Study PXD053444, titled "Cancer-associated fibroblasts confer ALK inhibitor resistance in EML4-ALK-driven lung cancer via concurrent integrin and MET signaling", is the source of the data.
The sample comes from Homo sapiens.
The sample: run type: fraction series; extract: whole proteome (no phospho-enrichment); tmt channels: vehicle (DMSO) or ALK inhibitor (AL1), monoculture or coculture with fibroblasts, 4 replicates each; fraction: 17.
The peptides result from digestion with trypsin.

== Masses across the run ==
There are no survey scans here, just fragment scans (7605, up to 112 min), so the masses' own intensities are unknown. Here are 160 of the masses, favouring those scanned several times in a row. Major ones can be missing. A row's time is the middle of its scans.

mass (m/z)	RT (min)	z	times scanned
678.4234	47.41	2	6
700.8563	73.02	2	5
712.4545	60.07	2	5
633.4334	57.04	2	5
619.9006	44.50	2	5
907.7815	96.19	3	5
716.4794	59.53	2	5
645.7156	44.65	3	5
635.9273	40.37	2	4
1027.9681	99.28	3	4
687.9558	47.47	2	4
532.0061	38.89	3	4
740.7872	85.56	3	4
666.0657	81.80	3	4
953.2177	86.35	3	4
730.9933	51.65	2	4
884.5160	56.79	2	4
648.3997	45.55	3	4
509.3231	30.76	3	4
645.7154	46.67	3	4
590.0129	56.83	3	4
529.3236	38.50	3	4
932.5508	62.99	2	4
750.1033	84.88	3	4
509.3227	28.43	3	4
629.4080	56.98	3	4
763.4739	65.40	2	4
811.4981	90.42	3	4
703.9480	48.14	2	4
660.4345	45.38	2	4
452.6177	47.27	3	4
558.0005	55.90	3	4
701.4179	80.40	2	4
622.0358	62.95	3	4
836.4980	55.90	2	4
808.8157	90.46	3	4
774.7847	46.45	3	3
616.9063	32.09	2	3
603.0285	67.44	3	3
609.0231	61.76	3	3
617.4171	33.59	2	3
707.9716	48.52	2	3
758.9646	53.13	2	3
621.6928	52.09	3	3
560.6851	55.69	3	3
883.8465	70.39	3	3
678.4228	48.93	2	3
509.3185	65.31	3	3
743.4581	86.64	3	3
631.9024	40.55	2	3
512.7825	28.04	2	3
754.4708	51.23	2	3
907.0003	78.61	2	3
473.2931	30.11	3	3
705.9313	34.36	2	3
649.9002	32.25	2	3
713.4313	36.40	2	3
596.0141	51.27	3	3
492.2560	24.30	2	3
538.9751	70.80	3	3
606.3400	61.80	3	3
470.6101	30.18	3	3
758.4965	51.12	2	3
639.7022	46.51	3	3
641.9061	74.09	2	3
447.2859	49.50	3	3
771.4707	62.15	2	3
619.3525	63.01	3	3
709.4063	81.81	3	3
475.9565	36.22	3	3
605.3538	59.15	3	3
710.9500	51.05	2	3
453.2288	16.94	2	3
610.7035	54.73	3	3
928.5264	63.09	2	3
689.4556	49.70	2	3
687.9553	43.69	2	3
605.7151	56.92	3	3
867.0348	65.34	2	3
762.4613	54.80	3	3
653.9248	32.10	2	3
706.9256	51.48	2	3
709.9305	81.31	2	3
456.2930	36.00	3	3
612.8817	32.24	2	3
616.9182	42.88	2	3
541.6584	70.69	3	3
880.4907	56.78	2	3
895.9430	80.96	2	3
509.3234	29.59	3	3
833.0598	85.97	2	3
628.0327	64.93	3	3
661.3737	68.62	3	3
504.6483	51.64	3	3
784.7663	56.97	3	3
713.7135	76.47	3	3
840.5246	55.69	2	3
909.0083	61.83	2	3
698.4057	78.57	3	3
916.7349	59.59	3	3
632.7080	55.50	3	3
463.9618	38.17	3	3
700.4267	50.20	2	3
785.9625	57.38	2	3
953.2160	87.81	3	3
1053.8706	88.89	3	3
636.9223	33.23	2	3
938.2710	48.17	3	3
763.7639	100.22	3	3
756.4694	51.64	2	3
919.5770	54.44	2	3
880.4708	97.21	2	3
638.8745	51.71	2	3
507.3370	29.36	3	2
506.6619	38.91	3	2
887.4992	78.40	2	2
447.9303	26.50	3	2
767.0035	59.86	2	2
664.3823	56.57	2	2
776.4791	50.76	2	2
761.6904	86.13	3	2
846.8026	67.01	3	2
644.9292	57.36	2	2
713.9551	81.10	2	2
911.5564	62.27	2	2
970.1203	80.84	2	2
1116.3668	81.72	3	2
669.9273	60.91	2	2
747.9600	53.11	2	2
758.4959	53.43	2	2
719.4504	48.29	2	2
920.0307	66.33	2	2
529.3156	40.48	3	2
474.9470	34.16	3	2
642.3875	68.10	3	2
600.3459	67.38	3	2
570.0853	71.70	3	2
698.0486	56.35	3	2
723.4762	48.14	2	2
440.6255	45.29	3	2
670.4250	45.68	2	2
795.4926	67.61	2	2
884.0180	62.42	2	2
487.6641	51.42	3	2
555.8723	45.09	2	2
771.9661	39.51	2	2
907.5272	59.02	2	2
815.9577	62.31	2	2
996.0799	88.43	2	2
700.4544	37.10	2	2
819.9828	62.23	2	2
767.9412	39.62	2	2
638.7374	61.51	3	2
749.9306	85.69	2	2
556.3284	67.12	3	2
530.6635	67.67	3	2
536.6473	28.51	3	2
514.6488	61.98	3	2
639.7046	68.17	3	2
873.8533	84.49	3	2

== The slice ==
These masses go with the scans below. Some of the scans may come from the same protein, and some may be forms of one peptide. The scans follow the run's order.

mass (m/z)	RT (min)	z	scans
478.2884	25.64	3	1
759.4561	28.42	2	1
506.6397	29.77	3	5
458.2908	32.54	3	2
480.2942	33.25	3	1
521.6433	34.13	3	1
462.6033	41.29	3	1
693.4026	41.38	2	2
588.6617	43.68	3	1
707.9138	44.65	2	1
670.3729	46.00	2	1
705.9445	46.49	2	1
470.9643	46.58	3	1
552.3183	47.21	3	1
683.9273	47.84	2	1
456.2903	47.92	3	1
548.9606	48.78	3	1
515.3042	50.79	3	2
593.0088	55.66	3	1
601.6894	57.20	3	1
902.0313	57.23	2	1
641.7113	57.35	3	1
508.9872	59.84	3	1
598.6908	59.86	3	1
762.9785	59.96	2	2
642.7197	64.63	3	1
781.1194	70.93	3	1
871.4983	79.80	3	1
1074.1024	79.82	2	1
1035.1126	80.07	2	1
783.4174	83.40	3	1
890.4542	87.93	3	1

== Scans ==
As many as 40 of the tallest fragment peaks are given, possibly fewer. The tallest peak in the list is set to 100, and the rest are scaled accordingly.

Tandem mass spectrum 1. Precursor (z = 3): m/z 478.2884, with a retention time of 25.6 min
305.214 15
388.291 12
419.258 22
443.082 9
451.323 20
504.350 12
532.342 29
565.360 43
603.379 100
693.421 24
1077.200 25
What each peak is:
cleaved tag: 305.21
b1: 419.26
y1: 451.32
a2: 504.35
b2: 532.34
y2: 565.36
b3: 603.38
y3: 693.42
Match: (+304.21)-NIAHQNK(+304.21) (0.99)
Protein: Protein deacetylase HDAC6 (HDAC6, Q9UBN7)

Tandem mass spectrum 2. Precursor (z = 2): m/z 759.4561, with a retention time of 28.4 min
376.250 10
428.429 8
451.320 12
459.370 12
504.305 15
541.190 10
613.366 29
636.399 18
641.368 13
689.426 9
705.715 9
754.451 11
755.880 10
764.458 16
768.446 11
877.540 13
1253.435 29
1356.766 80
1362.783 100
What each peak is:
b1: 376.25
y1: 451.32
b3: 504.31
y4: 636.40
b4: 641.37
b5: 754.45
y5: 764.46
y6: 877.54
Match: (+304.21)-AGAHLQGGAK(+304.21) (0.99)
Protein: Glyceraldehyde-3-phosphate dehydrogenase (GAPDH, P04406)

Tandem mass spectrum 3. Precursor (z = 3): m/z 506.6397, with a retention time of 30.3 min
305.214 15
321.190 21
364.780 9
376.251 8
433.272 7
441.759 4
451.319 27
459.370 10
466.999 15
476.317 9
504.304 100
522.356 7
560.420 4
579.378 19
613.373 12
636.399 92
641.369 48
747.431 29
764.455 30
Same neutral mass as scan 2, in a different charge state, but 2 min later. Shared peaks include scan 2's b1, b3, b4, y1, y4 and y5.
What each peak is:
cleaved tag: 305.21
b4++: 321.19
b1: 376.25
b2: 433.27
b6++: 441.76
y1: 451.32
a3: 476.32
b3: 504.30
y2: 522.36
y3: 579.38
a4: 613.37
y4: 636.40
b4: 641.37
y5-NH3: 747.43
y5: 764.46
Match: (+304.21)-AGAHLQGGAK(+304.21) (0.99)
Protein: Glyceraldehyde-3-phosphate dehydrogenase (GAPDH, P04406)

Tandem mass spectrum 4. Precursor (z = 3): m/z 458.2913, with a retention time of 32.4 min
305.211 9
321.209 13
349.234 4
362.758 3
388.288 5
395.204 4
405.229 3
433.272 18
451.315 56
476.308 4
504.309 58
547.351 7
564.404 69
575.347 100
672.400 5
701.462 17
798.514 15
What each peak is:
b5++: 405.23
b1: 433.27
y1: 451.32
b2: 504.31
a3: 547.35
y2: 564.40
b3: 575.35
b4: 672.40
y3: 701.46
y4: 798.51
Match: (+304.21)-QAAPHLK(+304.21) (0.99)
Protein: Transient receptor potential cation channel subfamily V member 2 (TRPV2, Q9Y5S1)

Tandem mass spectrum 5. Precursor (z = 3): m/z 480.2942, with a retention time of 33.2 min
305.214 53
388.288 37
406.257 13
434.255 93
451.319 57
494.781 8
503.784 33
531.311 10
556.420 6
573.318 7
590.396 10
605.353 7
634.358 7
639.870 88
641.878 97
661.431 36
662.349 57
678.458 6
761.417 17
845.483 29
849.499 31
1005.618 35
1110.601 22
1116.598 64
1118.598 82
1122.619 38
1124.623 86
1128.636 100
What each peak is:
cleaved tag: 305.21
a1: 406.26
b1: 434.26
y1: 451.32
b6++: 494.78
b2: 531.31
y2-NH3: 590.40
a3: 634.36
y3-NH3: 661.43
b3: 662.35
y3: 678.46
b4: 761.42
y6: 1005.62
Match: (+304.21)-EPMVARK(+304.21) (0.95)
Protein: Spectrin alpha chain, non-erythrocytic 1 (SPTAN1, Q13813)

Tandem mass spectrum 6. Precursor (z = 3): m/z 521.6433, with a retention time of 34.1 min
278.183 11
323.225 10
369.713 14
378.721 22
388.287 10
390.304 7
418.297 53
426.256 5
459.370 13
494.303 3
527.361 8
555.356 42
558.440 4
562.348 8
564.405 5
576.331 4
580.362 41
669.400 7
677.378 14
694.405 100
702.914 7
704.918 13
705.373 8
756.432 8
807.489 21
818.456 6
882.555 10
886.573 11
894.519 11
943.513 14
What each peak is:
b2++: 278.18
b4-H2O++: 369.71
b4++: 378.72
a1: 390.30
b1: 418.30
b5-H2O++: 426.26
a2: 527.36
b2: 555.36
y2-H2O: 562.35
y2: 580.36
b3: 669.40
y3-NH3: 677.38
y3: 694.41
b4: 756.43
y4: 807.49
y5: 894.52
Match: (+304.21)-LHNSLNEK(+304.21) (0.99)
Protein: E3 UFM1-protein ligase 1 (UFL1, O94874)

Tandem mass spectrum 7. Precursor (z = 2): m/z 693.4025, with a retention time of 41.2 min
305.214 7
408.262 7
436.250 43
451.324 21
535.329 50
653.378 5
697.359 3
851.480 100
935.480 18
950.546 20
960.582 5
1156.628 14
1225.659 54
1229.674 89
What each peak is:
cleaved tag: 305.21
a1: 408.26
b1: 436.25
y1: 451.32
b2: 535.33
y3: 653.38
y5: 851.48
b6: 935.48
y6: 950.55
Match: (+304.21)-MVPTSDK(+304.21) (0.95)
Protein: Elongation factor 2 (EEF2, P13639)

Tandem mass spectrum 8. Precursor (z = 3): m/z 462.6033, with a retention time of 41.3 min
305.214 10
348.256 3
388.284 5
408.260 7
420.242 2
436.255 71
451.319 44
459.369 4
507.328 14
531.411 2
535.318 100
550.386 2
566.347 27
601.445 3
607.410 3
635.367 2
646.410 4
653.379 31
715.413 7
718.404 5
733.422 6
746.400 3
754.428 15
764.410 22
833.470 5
The same neutral mass as scan 7, in a different charge state and at about the same time. Recurring here: that scan's b1, b2, y1 and y3.
What each peak is:
cleaved tag: 305.21
a1: 408.26
b1: 436.26
y1: 451.32
a2: 507.33
b2: 535.32
y2: 566.35
y3-H2O: 635.37
y3: 653.38
b4-H2O: 715.41
b4: 733.42
y4: 754.43
y5-H2O: 833.47
Match: (+304.21)-MVPTSDK(+304.21) (0.99)
Protein: Elongation factor 2 (EEF2, P13639)

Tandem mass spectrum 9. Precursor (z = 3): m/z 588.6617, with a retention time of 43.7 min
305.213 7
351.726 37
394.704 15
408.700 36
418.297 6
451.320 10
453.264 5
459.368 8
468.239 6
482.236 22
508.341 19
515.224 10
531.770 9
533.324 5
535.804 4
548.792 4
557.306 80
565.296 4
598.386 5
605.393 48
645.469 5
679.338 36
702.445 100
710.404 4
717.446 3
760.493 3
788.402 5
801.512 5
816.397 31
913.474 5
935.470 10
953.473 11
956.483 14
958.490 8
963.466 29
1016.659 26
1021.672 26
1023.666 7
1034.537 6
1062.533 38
What each peak is:
cleaved tag: 305.21
y4++: 351.73
b5++: 408.70
y1: 451.32
b6++: 482.24
y2: 508.34
b7++: 531.77
b2: 565.30
y3: 605.39
b4: 679.34
y4: 702.45
a5: 788.40
y5: 801.51
b5: 816.40
a6: 935.47
b6: 963.47
a7: 1034.54
b7: 1062.53
Match: (+304.21)-MEGGHFVPPGK(+304.21) (0.99)
Protein: 182 kDa tankyrase-1-binding protein (TNKS1BP1, Q9C0C2)

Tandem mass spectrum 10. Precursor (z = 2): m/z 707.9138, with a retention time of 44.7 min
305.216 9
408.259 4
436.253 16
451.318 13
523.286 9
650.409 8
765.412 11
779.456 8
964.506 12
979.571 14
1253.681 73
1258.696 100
What each peak is:
a1: 408.26
b1: 436.25
y1: 451.32
b2: 523.29
y3: 650.41
b4: 765.41
y4: 779.46
b6: 964.51
y6: 979.57
Match: (+304.21)-MSLEQAK(+304.21) (0.99)
Protein: mRNA cap guanine-N(7) methyltransferase (RNMT, O43148)

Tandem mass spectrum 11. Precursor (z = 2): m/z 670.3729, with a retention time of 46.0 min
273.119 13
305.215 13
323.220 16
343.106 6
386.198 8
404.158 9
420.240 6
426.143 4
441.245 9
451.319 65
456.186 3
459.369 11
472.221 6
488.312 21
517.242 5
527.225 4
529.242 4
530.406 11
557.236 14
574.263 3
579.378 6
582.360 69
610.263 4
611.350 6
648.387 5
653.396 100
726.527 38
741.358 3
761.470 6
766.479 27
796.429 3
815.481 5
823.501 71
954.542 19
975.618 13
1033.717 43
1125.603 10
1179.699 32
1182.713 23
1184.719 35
What each peak is:
internal TGN: 273.12
cleaved tag: 305.22
b4: 386.20
internal TGNM: 404.16
y1: 451.32
b5: 517.24
b6-NH3: 557.24
b6: 574.26
y2: 582.36
y3: 653.40
b8-NH3: 741.36
y4: 766.48
y5: 823.50
y6: 954.54
y8: 1125.60
Match: ITGNMGLAMK(+304.21) (0.99)
Protein: Sterol carrier protein 2 (SCP2, P22307)

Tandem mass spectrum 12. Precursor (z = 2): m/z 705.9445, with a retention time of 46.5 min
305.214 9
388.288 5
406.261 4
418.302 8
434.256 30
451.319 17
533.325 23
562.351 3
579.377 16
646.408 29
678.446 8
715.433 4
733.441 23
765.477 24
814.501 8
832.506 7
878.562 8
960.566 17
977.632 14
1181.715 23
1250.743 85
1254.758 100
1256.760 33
What each peak is:
cleaved tag: 305.21
a1: 406.26
b1: 434.26
y1: 451.32
b2: 533.33
y2-NH3: 562.35
y2: 579.38
b3: 646.41
y3: 678.45
b4-H2O: 715.43
b4: 733.44
y4: 765.48
b5-H2O: 814.50
b5: 832.51
y5: 878.56
b6: 960.57
y6: 977.63
Match: (+304.21)-EVLSVQK(+304.21) (0.99)
Protein: Ankycorbin (RAI14, Q9P0K7)

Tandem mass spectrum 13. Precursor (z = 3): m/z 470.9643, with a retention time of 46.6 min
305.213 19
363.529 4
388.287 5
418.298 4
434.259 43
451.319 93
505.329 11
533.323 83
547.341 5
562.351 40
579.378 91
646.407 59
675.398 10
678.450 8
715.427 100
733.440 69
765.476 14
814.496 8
Same neutral mass as scan 12, at another charge and at about the same time. Recurring here: that scan's b1, b2, b3, b4, y1, y2, y3 and y4.
What each peak is:
cleaved tag: 305.21
b1: 434.26
y1: 451.32
a2: 505.33
b2: 533.32
y2-NH3: 562.35
y2: 579.38
b3: 646.41
y3: 678.45
b4-H2O: 715.43
b4: 733.44
y4: 765.48
b5-H2O: 814.50
Match: (+304.21)-EVLSVQK(+304.21) (0.99)
Protein: Ankycorbin (RAI14, Q9P0K7)

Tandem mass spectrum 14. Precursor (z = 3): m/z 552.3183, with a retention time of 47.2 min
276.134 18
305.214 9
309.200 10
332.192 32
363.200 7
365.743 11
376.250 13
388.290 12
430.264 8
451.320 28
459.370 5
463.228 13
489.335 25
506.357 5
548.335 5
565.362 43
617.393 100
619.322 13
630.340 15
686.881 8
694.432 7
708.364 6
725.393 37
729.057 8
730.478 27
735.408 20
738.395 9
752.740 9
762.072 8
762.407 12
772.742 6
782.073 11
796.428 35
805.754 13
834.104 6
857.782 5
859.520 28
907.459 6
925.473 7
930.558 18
What each peak is:
cleaved tag: 305.21
y3++: 363.20
b1: 376.25
y1: 451.32
b2: 489.34
y2-NH3: 548.34
y2: 565.36
b3: 617.39
y3-NH3: 708.36
y3: 725.39
b4: 730.48
y4: 796.43
b5: 859.52
y5-H2O: 907.46
y5: 925.47
b6: 930.56
Match: (+304.21)-ALQIEAC(+57.02)NK(+304.21) (0.99)
Protein: Reversion-inducing cysteine-rich protein with Kazal motifs (RECK, O95980)

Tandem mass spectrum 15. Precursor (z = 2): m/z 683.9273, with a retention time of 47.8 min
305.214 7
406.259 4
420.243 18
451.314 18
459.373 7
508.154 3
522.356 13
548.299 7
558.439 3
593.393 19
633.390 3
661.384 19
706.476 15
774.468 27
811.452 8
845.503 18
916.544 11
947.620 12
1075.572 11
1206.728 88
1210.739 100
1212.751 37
What each peak is:
cleaved tag: 305.21
b1: 420.24
y1: 451.31
y2: 522.36
b2: 548.30
y3: 593.39
a3: 633.39
b3: 661.38
y4: 706.48
b4: 774.47
b5: 845.50
b6: 916.54
y6: 947.62
Match: (+304.21)-DQLLAAK(+304.21) (0.90)
Protein: Spectrin alpha chain, non-erythrocytic 1 (SPTAN1, Q13813)

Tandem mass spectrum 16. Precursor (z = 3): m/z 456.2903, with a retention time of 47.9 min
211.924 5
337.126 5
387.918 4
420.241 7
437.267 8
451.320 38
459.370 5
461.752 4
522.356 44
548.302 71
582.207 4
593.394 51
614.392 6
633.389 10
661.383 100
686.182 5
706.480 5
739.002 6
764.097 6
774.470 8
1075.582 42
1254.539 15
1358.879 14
The same neutral mass as scan 15, in a different charge state and at about the same time. Recurring here: scan 15's b1, b2, b3, b4, y1, y2, y3 and y4.
What each peak is:
b1: 420.24
y1: 451.32
y2: 522.36
b2: 548.30
y3: 593.39
a3: 633.39
b3: 661.38
y4: 706.48
b4: 774.47
Match: (+304.21)-DQLLAAK(+304.21) (0.99)
Protein: Spectrin alpha chain, non-erythrocytic 1 (SPTAN1, Q13813)

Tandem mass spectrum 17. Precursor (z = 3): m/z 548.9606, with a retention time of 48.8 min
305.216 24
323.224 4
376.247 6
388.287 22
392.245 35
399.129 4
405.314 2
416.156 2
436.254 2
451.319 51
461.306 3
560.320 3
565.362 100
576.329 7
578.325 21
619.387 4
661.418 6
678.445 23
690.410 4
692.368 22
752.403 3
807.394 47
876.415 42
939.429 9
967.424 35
What each peak is:
cleaved tag: 305.22
b1: 392.25
internal WND: 416.16
y1: 451.32
y2: 565.36
b2: 578.33
y3-NH3: 661.42
y3: 678.45
b3: 692.37
b4: 807.39
a5: 939.43
b5: 967.42
Match: (+304.21)-SWNDC(+57.02)LNK(+304.21) (0.99)
Protein: FACT complex subunit SPT16 (SUPT16H, Q9Y5B9)

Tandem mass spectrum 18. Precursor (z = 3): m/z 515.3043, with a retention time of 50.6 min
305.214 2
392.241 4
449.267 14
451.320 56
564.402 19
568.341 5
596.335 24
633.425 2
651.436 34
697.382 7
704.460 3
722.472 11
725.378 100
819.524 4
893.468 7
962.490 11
What each peak is:
cleaved tag: 305.21
b2: 449.27
y1: 451.32
y2: 564.40
a3: 568.34
b3: 596.34
y3-H2O: 633.43
y3: 651.44
a4: 697.38
y4-H2O: 704.46
y4: 722.47
b4: 725.38
y5: 819.52
b6: 893.47
b7-H2O: 962.49
Match: (+304.21)-SGFEPASLK(+304.21) (0.99)
Protein: Myosin-9 (MYH9, P35579)

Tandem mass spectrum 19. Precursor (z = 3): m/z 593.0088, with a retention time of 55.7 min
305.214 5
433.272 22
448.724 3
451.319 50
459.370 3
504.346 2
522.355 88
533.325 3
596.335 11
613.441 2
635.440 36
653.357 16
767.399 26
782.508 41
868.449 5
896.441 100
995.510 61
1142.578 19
What each peak is:
cleaved tag: 305.21
b1: 433.27
y1: 451.32
y2-H2O: 504.35
y2: 522.36
b2: 596.34
y3: 635.44
b3: 653.36
b4: 767.40
y4: 782.51
a5: 868.45
b5: 896.44
b6: 995.51
b7: 1142.58
Match: (+304.21)-QYGNEVFLAK(+304.21) (0.99)
Protein: T-complex protein 1 subunit theta (CCT8, P50990)

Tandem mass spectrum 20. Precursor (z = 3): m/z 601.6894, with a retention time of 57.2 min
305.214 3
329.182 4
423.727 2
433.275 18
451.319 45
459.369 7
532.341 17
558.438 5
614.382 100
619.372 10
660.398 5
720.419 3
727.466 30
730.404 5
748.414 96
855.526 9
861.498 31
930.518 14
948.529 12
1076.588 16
What each peak is:
cleaved tag: 305.21
internal LSQ: 329.18
b1: 433.28
y1: 451.32
b2: 532.34
y2: 614.38
b3: 619.37
a4: 720.42
y3: 727.47
b4-H2O: 730.40
b4: 748.41
y4: 855.53
b5: 861.50
b6-H2O: 930.52
b6: 948.53
b7: 1076.59
Match: (+304.21)-QVSELSQLYK(+304.21) (0.99)
Protein: Ankycorbin (RAI14, Q9P0K7)

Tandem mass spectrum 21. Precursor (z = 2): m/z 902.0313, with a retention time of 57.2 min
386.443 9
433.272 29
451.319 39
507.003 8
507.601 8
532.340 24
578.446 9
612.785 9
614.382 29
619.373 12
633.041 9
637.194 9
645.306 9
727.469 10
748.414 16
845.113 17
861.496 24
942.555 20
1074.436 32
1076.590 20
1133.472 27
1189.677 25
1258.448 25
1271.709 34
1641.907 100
Same neutral mass as scan 20, at another charge and at about the same time. Shared peaks include scan 20's b2, b3, b4, b5, b7, y1, y2 and y3.
What each peak is:
b1: 433.27
y1: 451.32
b2: 532.34
y2: 614.38
b3: 619.37
y3: 727.47
b4: 748.41
b5: 861.50
y5: 942.56
b7: 1076.59
b8: 1189.68
y8: 1271.71
Match: (+304.21)-QVSELSQLYK(+304.21) (0.99)
Protein: Ankycorbin (RAI14, Q9P0K7)

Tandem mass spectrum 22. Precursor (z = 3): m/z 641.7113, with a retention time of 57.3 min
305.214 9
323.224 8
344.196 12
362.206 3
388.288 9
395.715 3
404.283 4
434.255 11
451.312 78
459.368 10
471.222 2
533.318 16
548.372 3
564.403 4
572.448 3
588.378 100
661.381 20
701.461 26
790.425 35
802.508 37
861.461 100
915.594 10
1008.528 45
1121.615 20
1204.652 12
What each peak is:
cleaved tag: 305.21
internal FLT-H2O: 344.20
internal FLT: 362.21
b1: 434.26
b2: 533.32
y2: 588.38
b3: 661.38
y3: 701.46
b4: 790.43
y4: 802.51
b5: 861.46
y5: 915.59
b6: 1008.53
b7: 1121.62
b8-H2O: 1204.65
Match: (+304.21)-EVQEAFLTLHK(+304.21) (0.99)
Protein: Alpha-ketoglutarate-dependent dioxygenase FTO (FTO, Q9C0B1)

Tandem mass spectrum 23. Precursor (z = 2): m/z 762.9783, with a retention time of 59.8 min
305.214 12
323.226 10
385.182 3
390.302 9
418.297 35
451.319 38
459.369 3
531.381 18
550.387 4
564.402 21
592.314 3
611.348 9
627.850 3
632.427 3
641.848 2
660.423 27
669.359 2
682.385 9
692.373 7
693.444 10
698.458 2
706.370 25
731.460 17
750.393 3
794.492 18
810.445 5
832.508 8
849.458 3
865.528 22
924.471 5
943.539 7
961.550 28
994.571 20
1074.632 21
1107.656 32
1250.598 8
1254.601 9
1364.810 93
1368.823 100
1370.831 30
What each peak is:
cleaved tag: 305.21
a1: 390.30
b1: 418.30
y1: 451.32
b2: 531.38
y2: 564.40
a3: 632.43
b3: 660.42
y3: 693.44
b4: 731.46
y4: 794.49
b5: 832.51
y5: 865.53
b6-H2O: 943.54
b6: 961.55
y6: 994.57
b7: 1074.63
y7: 1107.66
Match: (+304.21)-LLEATELK(+304.21) (0.99)
Protein: Spectrin alpha chain, non-erythrocytic 1 (SPTAN1, Q13813)

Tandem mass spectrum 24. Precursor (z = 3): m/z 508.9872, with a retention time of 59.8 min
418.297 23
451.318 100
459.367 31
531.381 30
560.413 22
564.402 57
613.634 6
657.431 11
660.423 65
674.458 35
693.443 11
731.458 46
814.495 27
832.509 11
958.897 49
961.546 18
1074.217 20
Same neutral mass as scan 23, at another charge and at about the same time. The peaks in common include scan 23's b2, b3, b4, b5, b6, y1, y2 and y3.
What each peak is:
b1: 418.30
y1: 451.32
b2: 531.38
y2: 564.40
b3: 660.42
y3: 693.44
b4: 731.46
b5-H2O: 814.50
b5: 832.51
b6: 961.55
Match: (+304.21)-LLEATELK(+304.21) (0.99)
Protein: Spectrin alpha chain, non-erythrocytic 1 (SPTAN1, Q13813)

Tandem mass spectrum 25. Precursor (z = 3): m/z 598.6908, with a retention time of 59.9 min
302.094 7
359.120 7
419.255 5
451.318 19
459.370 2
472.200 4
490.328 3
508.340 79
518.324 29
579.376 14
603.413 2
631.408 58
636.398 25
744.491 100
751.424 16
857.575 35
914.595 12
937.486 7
What each peak is:
internal GED: 302.09
internal GEDG: 359.12
b1: 419.26
y1: 451.32
a2: 490.33
y2: 508.34
b2: 518.32
y3: 579.38
a3: 603.41
b3: 631.41
y4: 636.40
b4: 744.49
y5: 751.42
b5: 857.58
b6: 914.60
y7: 937.49
Match: (+304.21)-NVLLLGEDGAGK(+304.21) (0.99)
Protein: Cytoplasmic dynein 1 light intermediate chain 1 (DYNC1LI1, Q9Y6G9)

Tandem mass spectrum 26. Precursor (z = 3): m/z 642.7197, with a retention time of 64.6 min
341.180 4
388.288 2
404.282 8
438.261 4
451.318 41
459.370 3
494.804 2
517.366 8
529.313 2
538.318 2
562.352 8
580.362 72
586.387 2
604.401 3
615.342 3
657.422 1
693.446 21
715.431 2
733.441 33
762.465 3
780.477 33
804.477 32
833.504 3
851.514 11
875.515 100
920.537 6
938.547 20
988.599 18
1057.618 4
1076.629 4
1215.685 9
What each peak is:
b1: 404.28
y1: 451.32
b2: 517.37
y2-H2O: 562.35
y2: 580.36
b3-H2O: 586.39
b3: 604.40
y3: 693.45
b4-H2O: 715.43
b4: 733.44
y4-H2O: 762.47
y4: 780.48
b5: 804.48
y5-H2O: 833.50
y5: 851.51
b6: 875.52
y6-H2O: 920.54
y6: 938.55
b7: 988.60
b8-H2O: 1057.62
b10-H2O: 1215.69
Match: (+304.21)-VLSEAAISASLEK(+304.21) (0.99)
Protein: Fatty acid CoA ligase Acsl3 (ACSL3, O95573)

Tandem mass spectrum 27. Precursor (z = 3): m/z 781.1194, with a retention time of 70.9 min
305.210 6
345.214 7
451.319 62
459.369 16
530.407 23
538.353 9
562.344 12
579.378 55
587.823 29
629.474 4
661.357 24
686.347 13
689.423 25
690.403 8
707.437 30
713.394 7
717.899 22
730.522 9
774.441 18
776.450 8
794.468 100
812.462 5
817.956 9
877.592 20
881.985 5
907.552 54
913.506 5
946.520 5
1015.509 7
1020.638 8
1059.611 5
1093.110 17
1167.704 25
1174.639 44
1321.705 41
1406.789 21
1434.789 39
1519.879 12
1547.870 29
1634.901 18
What each peak is:
b3++: 345.21
y1: 451.32
y2: 579.38
b7++: 587.82
b8++: 661.36
b3: 689.42
y3-NH3: 690.40
y3: 707.44
b9++: 717.90
b10++: 774.44
y4: 794.47
b11++: 817.96
b12++: 881.99
y5: 907.55
b5: 946.52
y6: 1020.64
b6: 1059.61
y7: 1167.70
b7: 1174.64
b8: 1321.71
a9: 1406.79
b9: 1434.79
a10: 1519.88
b10: 1547.87
b11: 1634.90
Match: (+304.21)-RLDQELDFILSQQK(+304.21) (0.99)
Protein: Nuclear pore glycoprotein p62 (NUP62, P37198)

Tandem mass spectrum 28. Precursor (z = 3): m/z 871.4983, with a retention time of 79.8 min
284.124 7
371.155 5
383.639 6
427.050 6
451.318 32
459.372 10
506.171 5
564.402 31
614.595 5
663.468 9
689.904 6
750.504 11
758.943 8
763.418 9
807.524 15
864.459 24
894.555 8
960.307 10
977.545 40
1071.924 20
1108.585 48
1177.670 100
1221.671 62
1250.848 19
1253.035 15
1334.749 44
What each peak is:
internal PAD: 284.12
internal PADS: 371.16
y1: 451.32
y2: 564.40
y3: 663.47
y4: 750.50
b4: 763.42
y5: 807.52
b5: 864.46
y6: 894.56
b6: 977.55
b7: 1108.59
y9: 1177.67
b8: 1221.67
b9: 1334.75
Match: (+304.21)-ESLETLMLITPADSGSVLK(+304.21) (0.99)
Protein: Band 4.1-like protein 5 (EPB41L5, Q9HCM4)

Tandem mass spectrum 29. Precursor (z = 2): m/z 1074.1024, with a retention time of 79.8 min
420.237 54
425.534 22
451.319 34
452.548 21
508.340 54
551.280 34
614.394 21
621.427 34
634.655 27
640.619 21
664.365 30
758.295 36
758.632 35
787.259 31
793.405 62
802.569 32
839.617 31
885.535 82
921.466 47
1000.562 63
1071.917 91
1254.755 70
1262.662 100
What each peak is:
b1: 420.24
y1: 451.32
y2: 508.34
b2: 551.28
y3: 621.43
b3: 664.37
b4: 793.41
y5: 885.54
b6: 921.47
y6: 1000.56
b9: 1262.66
Match: (+304.21)-DMLEAGILDTYLGK(+304.21) (0.99)
Protein: T-complex protein 1 subunit theta (CCT8, P50990)

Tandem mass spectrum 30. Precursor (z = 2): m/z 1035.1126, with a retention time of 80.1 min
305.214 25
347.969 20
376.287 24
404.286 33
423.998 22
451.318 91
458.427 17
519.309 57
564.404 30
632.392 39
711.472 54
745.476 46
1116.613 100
What each peak is:
cleaved tag: 305.21
a1: 376.29
b1: 404.29
y1: 451.32
b2: 519.31
y2: 564.40
b3: 632.39
y3: 711.47
b4: 745.48
b7: 1116.61
Match: (+304.21)-VDLLNQEIEFLK(+304.21) (0.99)
Protein: Keratin, type II cytoskeletal 2 epidermal (KRT2, P35908) (or a close relative), a common contaminant

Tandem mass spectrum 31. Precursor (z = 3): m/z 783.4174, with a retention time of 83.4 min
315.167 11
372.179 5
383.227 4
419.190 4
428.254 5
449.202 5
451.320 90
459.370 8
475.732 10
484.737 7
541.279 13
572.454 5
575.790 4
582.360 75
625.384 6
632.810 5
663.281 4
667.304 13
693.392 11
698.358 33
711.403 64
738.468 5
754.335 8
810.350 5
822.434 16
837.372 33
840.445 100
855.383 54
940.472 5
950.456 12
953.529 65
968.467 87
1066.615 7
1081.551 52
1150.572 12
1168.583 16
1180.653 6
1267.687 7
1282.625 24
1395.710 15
What each peak is:
internal LSN: 315.17
internal LEE: 372.18
y1: 451.32
y2: 582.36
b3: 667.30
y3-H2O: 693.39
y3: 711.40
b4: 754.34
y4-H2O: 822.43
b5-H2O: 837.37
y4: 840.45
b5: 855.38
a6: 940.47
b6-H2O: 950.46
y5: 953.53
b6: 968.47
y6: 1066.62
b7: 1081.55
b8-H2O: 1150.57
b8: 1168.58
y7: 1180.65
y8: 1267.69
b9: 1282.63
b10: 1395.71
Match: (+304.21)-C(+57.02)SDSTLLSNLLEEMK(+304.21) (0.99)
Protein: AP-3 complex subunit delta-1 (AP3D1, O14617)

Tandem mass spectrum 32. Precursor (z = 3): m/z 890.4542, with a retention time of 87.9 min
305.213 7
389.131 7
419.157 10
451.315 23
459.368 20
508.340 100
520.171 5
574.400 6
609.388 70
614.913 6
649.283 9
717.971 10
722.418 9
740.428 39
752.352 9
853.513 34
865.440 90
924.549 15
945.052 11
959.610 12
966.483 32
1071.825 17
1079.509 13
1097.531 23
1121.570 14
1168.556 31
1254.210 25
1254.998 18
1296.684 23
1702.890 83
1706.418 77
What each peak is:
cleaved tag: 305.21
internal ADSD: 389.13
internal TMAD: 419.16
y1: 451.32
y2: 508.34
y3: 609.39
y4-H2O: 722.42
y4: 740.43
b4: 752.35
y5: 853.51
b5: 865.44
y6: 924.55
b6: 966.48
b7-H2O: 1079.51
b7: 1097.53
b8: 1168.56
Match: (+304.21)-ADC(+57.02)TITMADSDFLALMTGK(+304.21) (0.99)
Protein: Sterol carrier protein 2 (SCP2, P22307)

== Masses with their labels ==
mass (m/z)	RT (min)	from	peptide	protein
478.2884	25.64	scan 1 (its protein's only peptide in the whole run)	(+304.21)-NIAHQNK(+304.21)	HDAC6 (rests on one peptide)
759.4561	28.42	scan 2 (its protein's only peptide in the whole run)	(+304.21)-AGAHLQGGAK(+304.21)	GAPDH (rests on one peptide)
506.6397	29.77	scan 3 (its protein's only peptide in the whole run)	(+304.21)-AGAHLQGGAK(+304.21)	GAPDH (rests on one peptide)
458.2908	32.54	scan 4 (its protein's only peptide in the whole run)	(+304.21)-QAAPHLK(+304.21)	TRPV2 (rests on one peptide)
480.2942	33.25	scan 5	(+304.21)-EPMVARK(+304.21)	SPTAN1
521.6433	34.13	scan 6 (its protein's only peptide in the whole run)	(+304.21)-LHNSLNEK(+304.21)	UFL1 (rests on one peptide)
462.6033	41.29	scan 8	(+304.21)-MVPTSDK(+304.21)	EEF2
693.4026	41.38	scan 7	(+304.21)-MVPTSDK(+304.21)	EEF2
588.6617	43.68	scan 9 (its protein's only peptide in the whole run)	(+304.21)-MEGGHFVPPGK(+304.21)	TNKS1BP1 (rests on one peptide)
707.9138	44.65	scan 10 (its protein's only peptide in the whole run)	(+304.21)-MSLEQAK(+304.21)	RNMT (rests on one peptide)
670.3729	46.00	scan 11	ITGNMGLAMK(+304.21)	SCP2
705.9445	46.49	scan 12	(+304.21)-EVLSVQK(+304.21)	RAI14
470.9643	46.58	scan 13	(+304.21)-EVLSVQK(+304.21)	RAI14
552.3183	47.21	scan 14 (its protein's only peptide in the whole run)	(+304.21)-ALQIEAC(+57.02)NK(+304.21)	RECK (rests on one peptide)
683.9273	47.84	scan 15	(+304.21)-DQLLAAK(+304.21)	SPTAN1
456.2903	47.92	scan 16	(+304.21)-DQLLAAK(+304.21)	SPTAN1
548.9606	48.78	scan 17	(+304.21)-SWNDC(+57.02)LNK(+304.21)	SUPT16H
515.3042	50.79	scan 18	(+304.21)-SGFEPASLK(+304.21)	MYH9
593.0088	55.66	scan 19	(+304.21)-QYGNEVFLAK(+304.21)	CCT8
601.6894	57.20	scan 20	(+304.21)-QVSELSQLYK(+304.21)	RAI14
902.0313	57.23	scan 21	(+304.21)-QVSELSQLYK(+304.21)	RAI14
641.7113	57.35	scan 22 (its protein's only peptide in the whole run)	(+304.21)-EVQEAFLTLHK(+304.21)	FTO (rests on one peptide)
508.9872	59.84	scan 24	(+304.21)-LLEATELK(+304.21)	SPTAN1
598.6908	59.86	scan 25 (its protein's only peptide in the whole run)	(+304.21)-NVLLLGEDGAGK(+304.21)	DYNC1LI1 (rests on one peptide)
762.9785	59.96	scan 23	(+304.21)-LLEATELK(+304.21)	SPTAN1
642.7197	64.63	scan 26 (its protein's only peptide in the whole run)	(+304.21)-VLSEAAISASLEK(+304.21)	ACSL3 (rests on one peptide)
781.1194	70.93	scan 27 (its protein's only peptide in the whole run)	(+304.21)-RLDQELDFILSQQK(+304.21)	NUP62 (rests on one peptide)
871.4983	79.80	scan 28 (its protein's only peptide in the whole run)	(+304.21)-ESLETLMLITPADSGSVLK(+304.21)	EPB41L5 (rests on one peptide)
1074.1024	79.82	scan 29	(+304.21)-DMLEAGILDTYLGK(+304.21)	CCT8
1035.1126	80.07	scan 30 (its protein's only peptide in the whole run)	(+304.21)-VDLLNQEIEFLK(+304.21)	KRT2 (or a close relative), a contaminant (rests on one peptide)
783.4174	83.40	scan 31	(+304.21)-C(+57.02)SDSTLLSNLLEEMK(+304.21)	AP3D1
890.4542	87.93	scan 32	(+304.21)-ADC(+57.02)TITMADSDFLALMTGK(+304.21)	SCP2

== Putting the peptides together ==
- Scans 5, 15, 16, 23 and 24: 3 peptides of Spectrin alpha chain, non-erythrocytic 1 (SPTAN1, Q13813). These scans cover residues 663-670, 771-777 and 2041-2047 of its 2472 residues.
- Scans 11 and 32: 2 peptides of Sterol carrier protein 2 (SCP2, P22307). These scans cover residues 493-511 and 525-534 of its 547 residues.
- Scans 12, 13, 20 and 21: 2 peptides of Ankycorbin (RAI14, Q9P0K7). These scans cover residues 498-504 and 644-653 of its 980 residues.
- Scans 19 and 29: 2 peptides of T-complex protein 1 subunit theta (CCT8, P50990). These scans cover residues 172-181 and 491-504 of its 548 residues.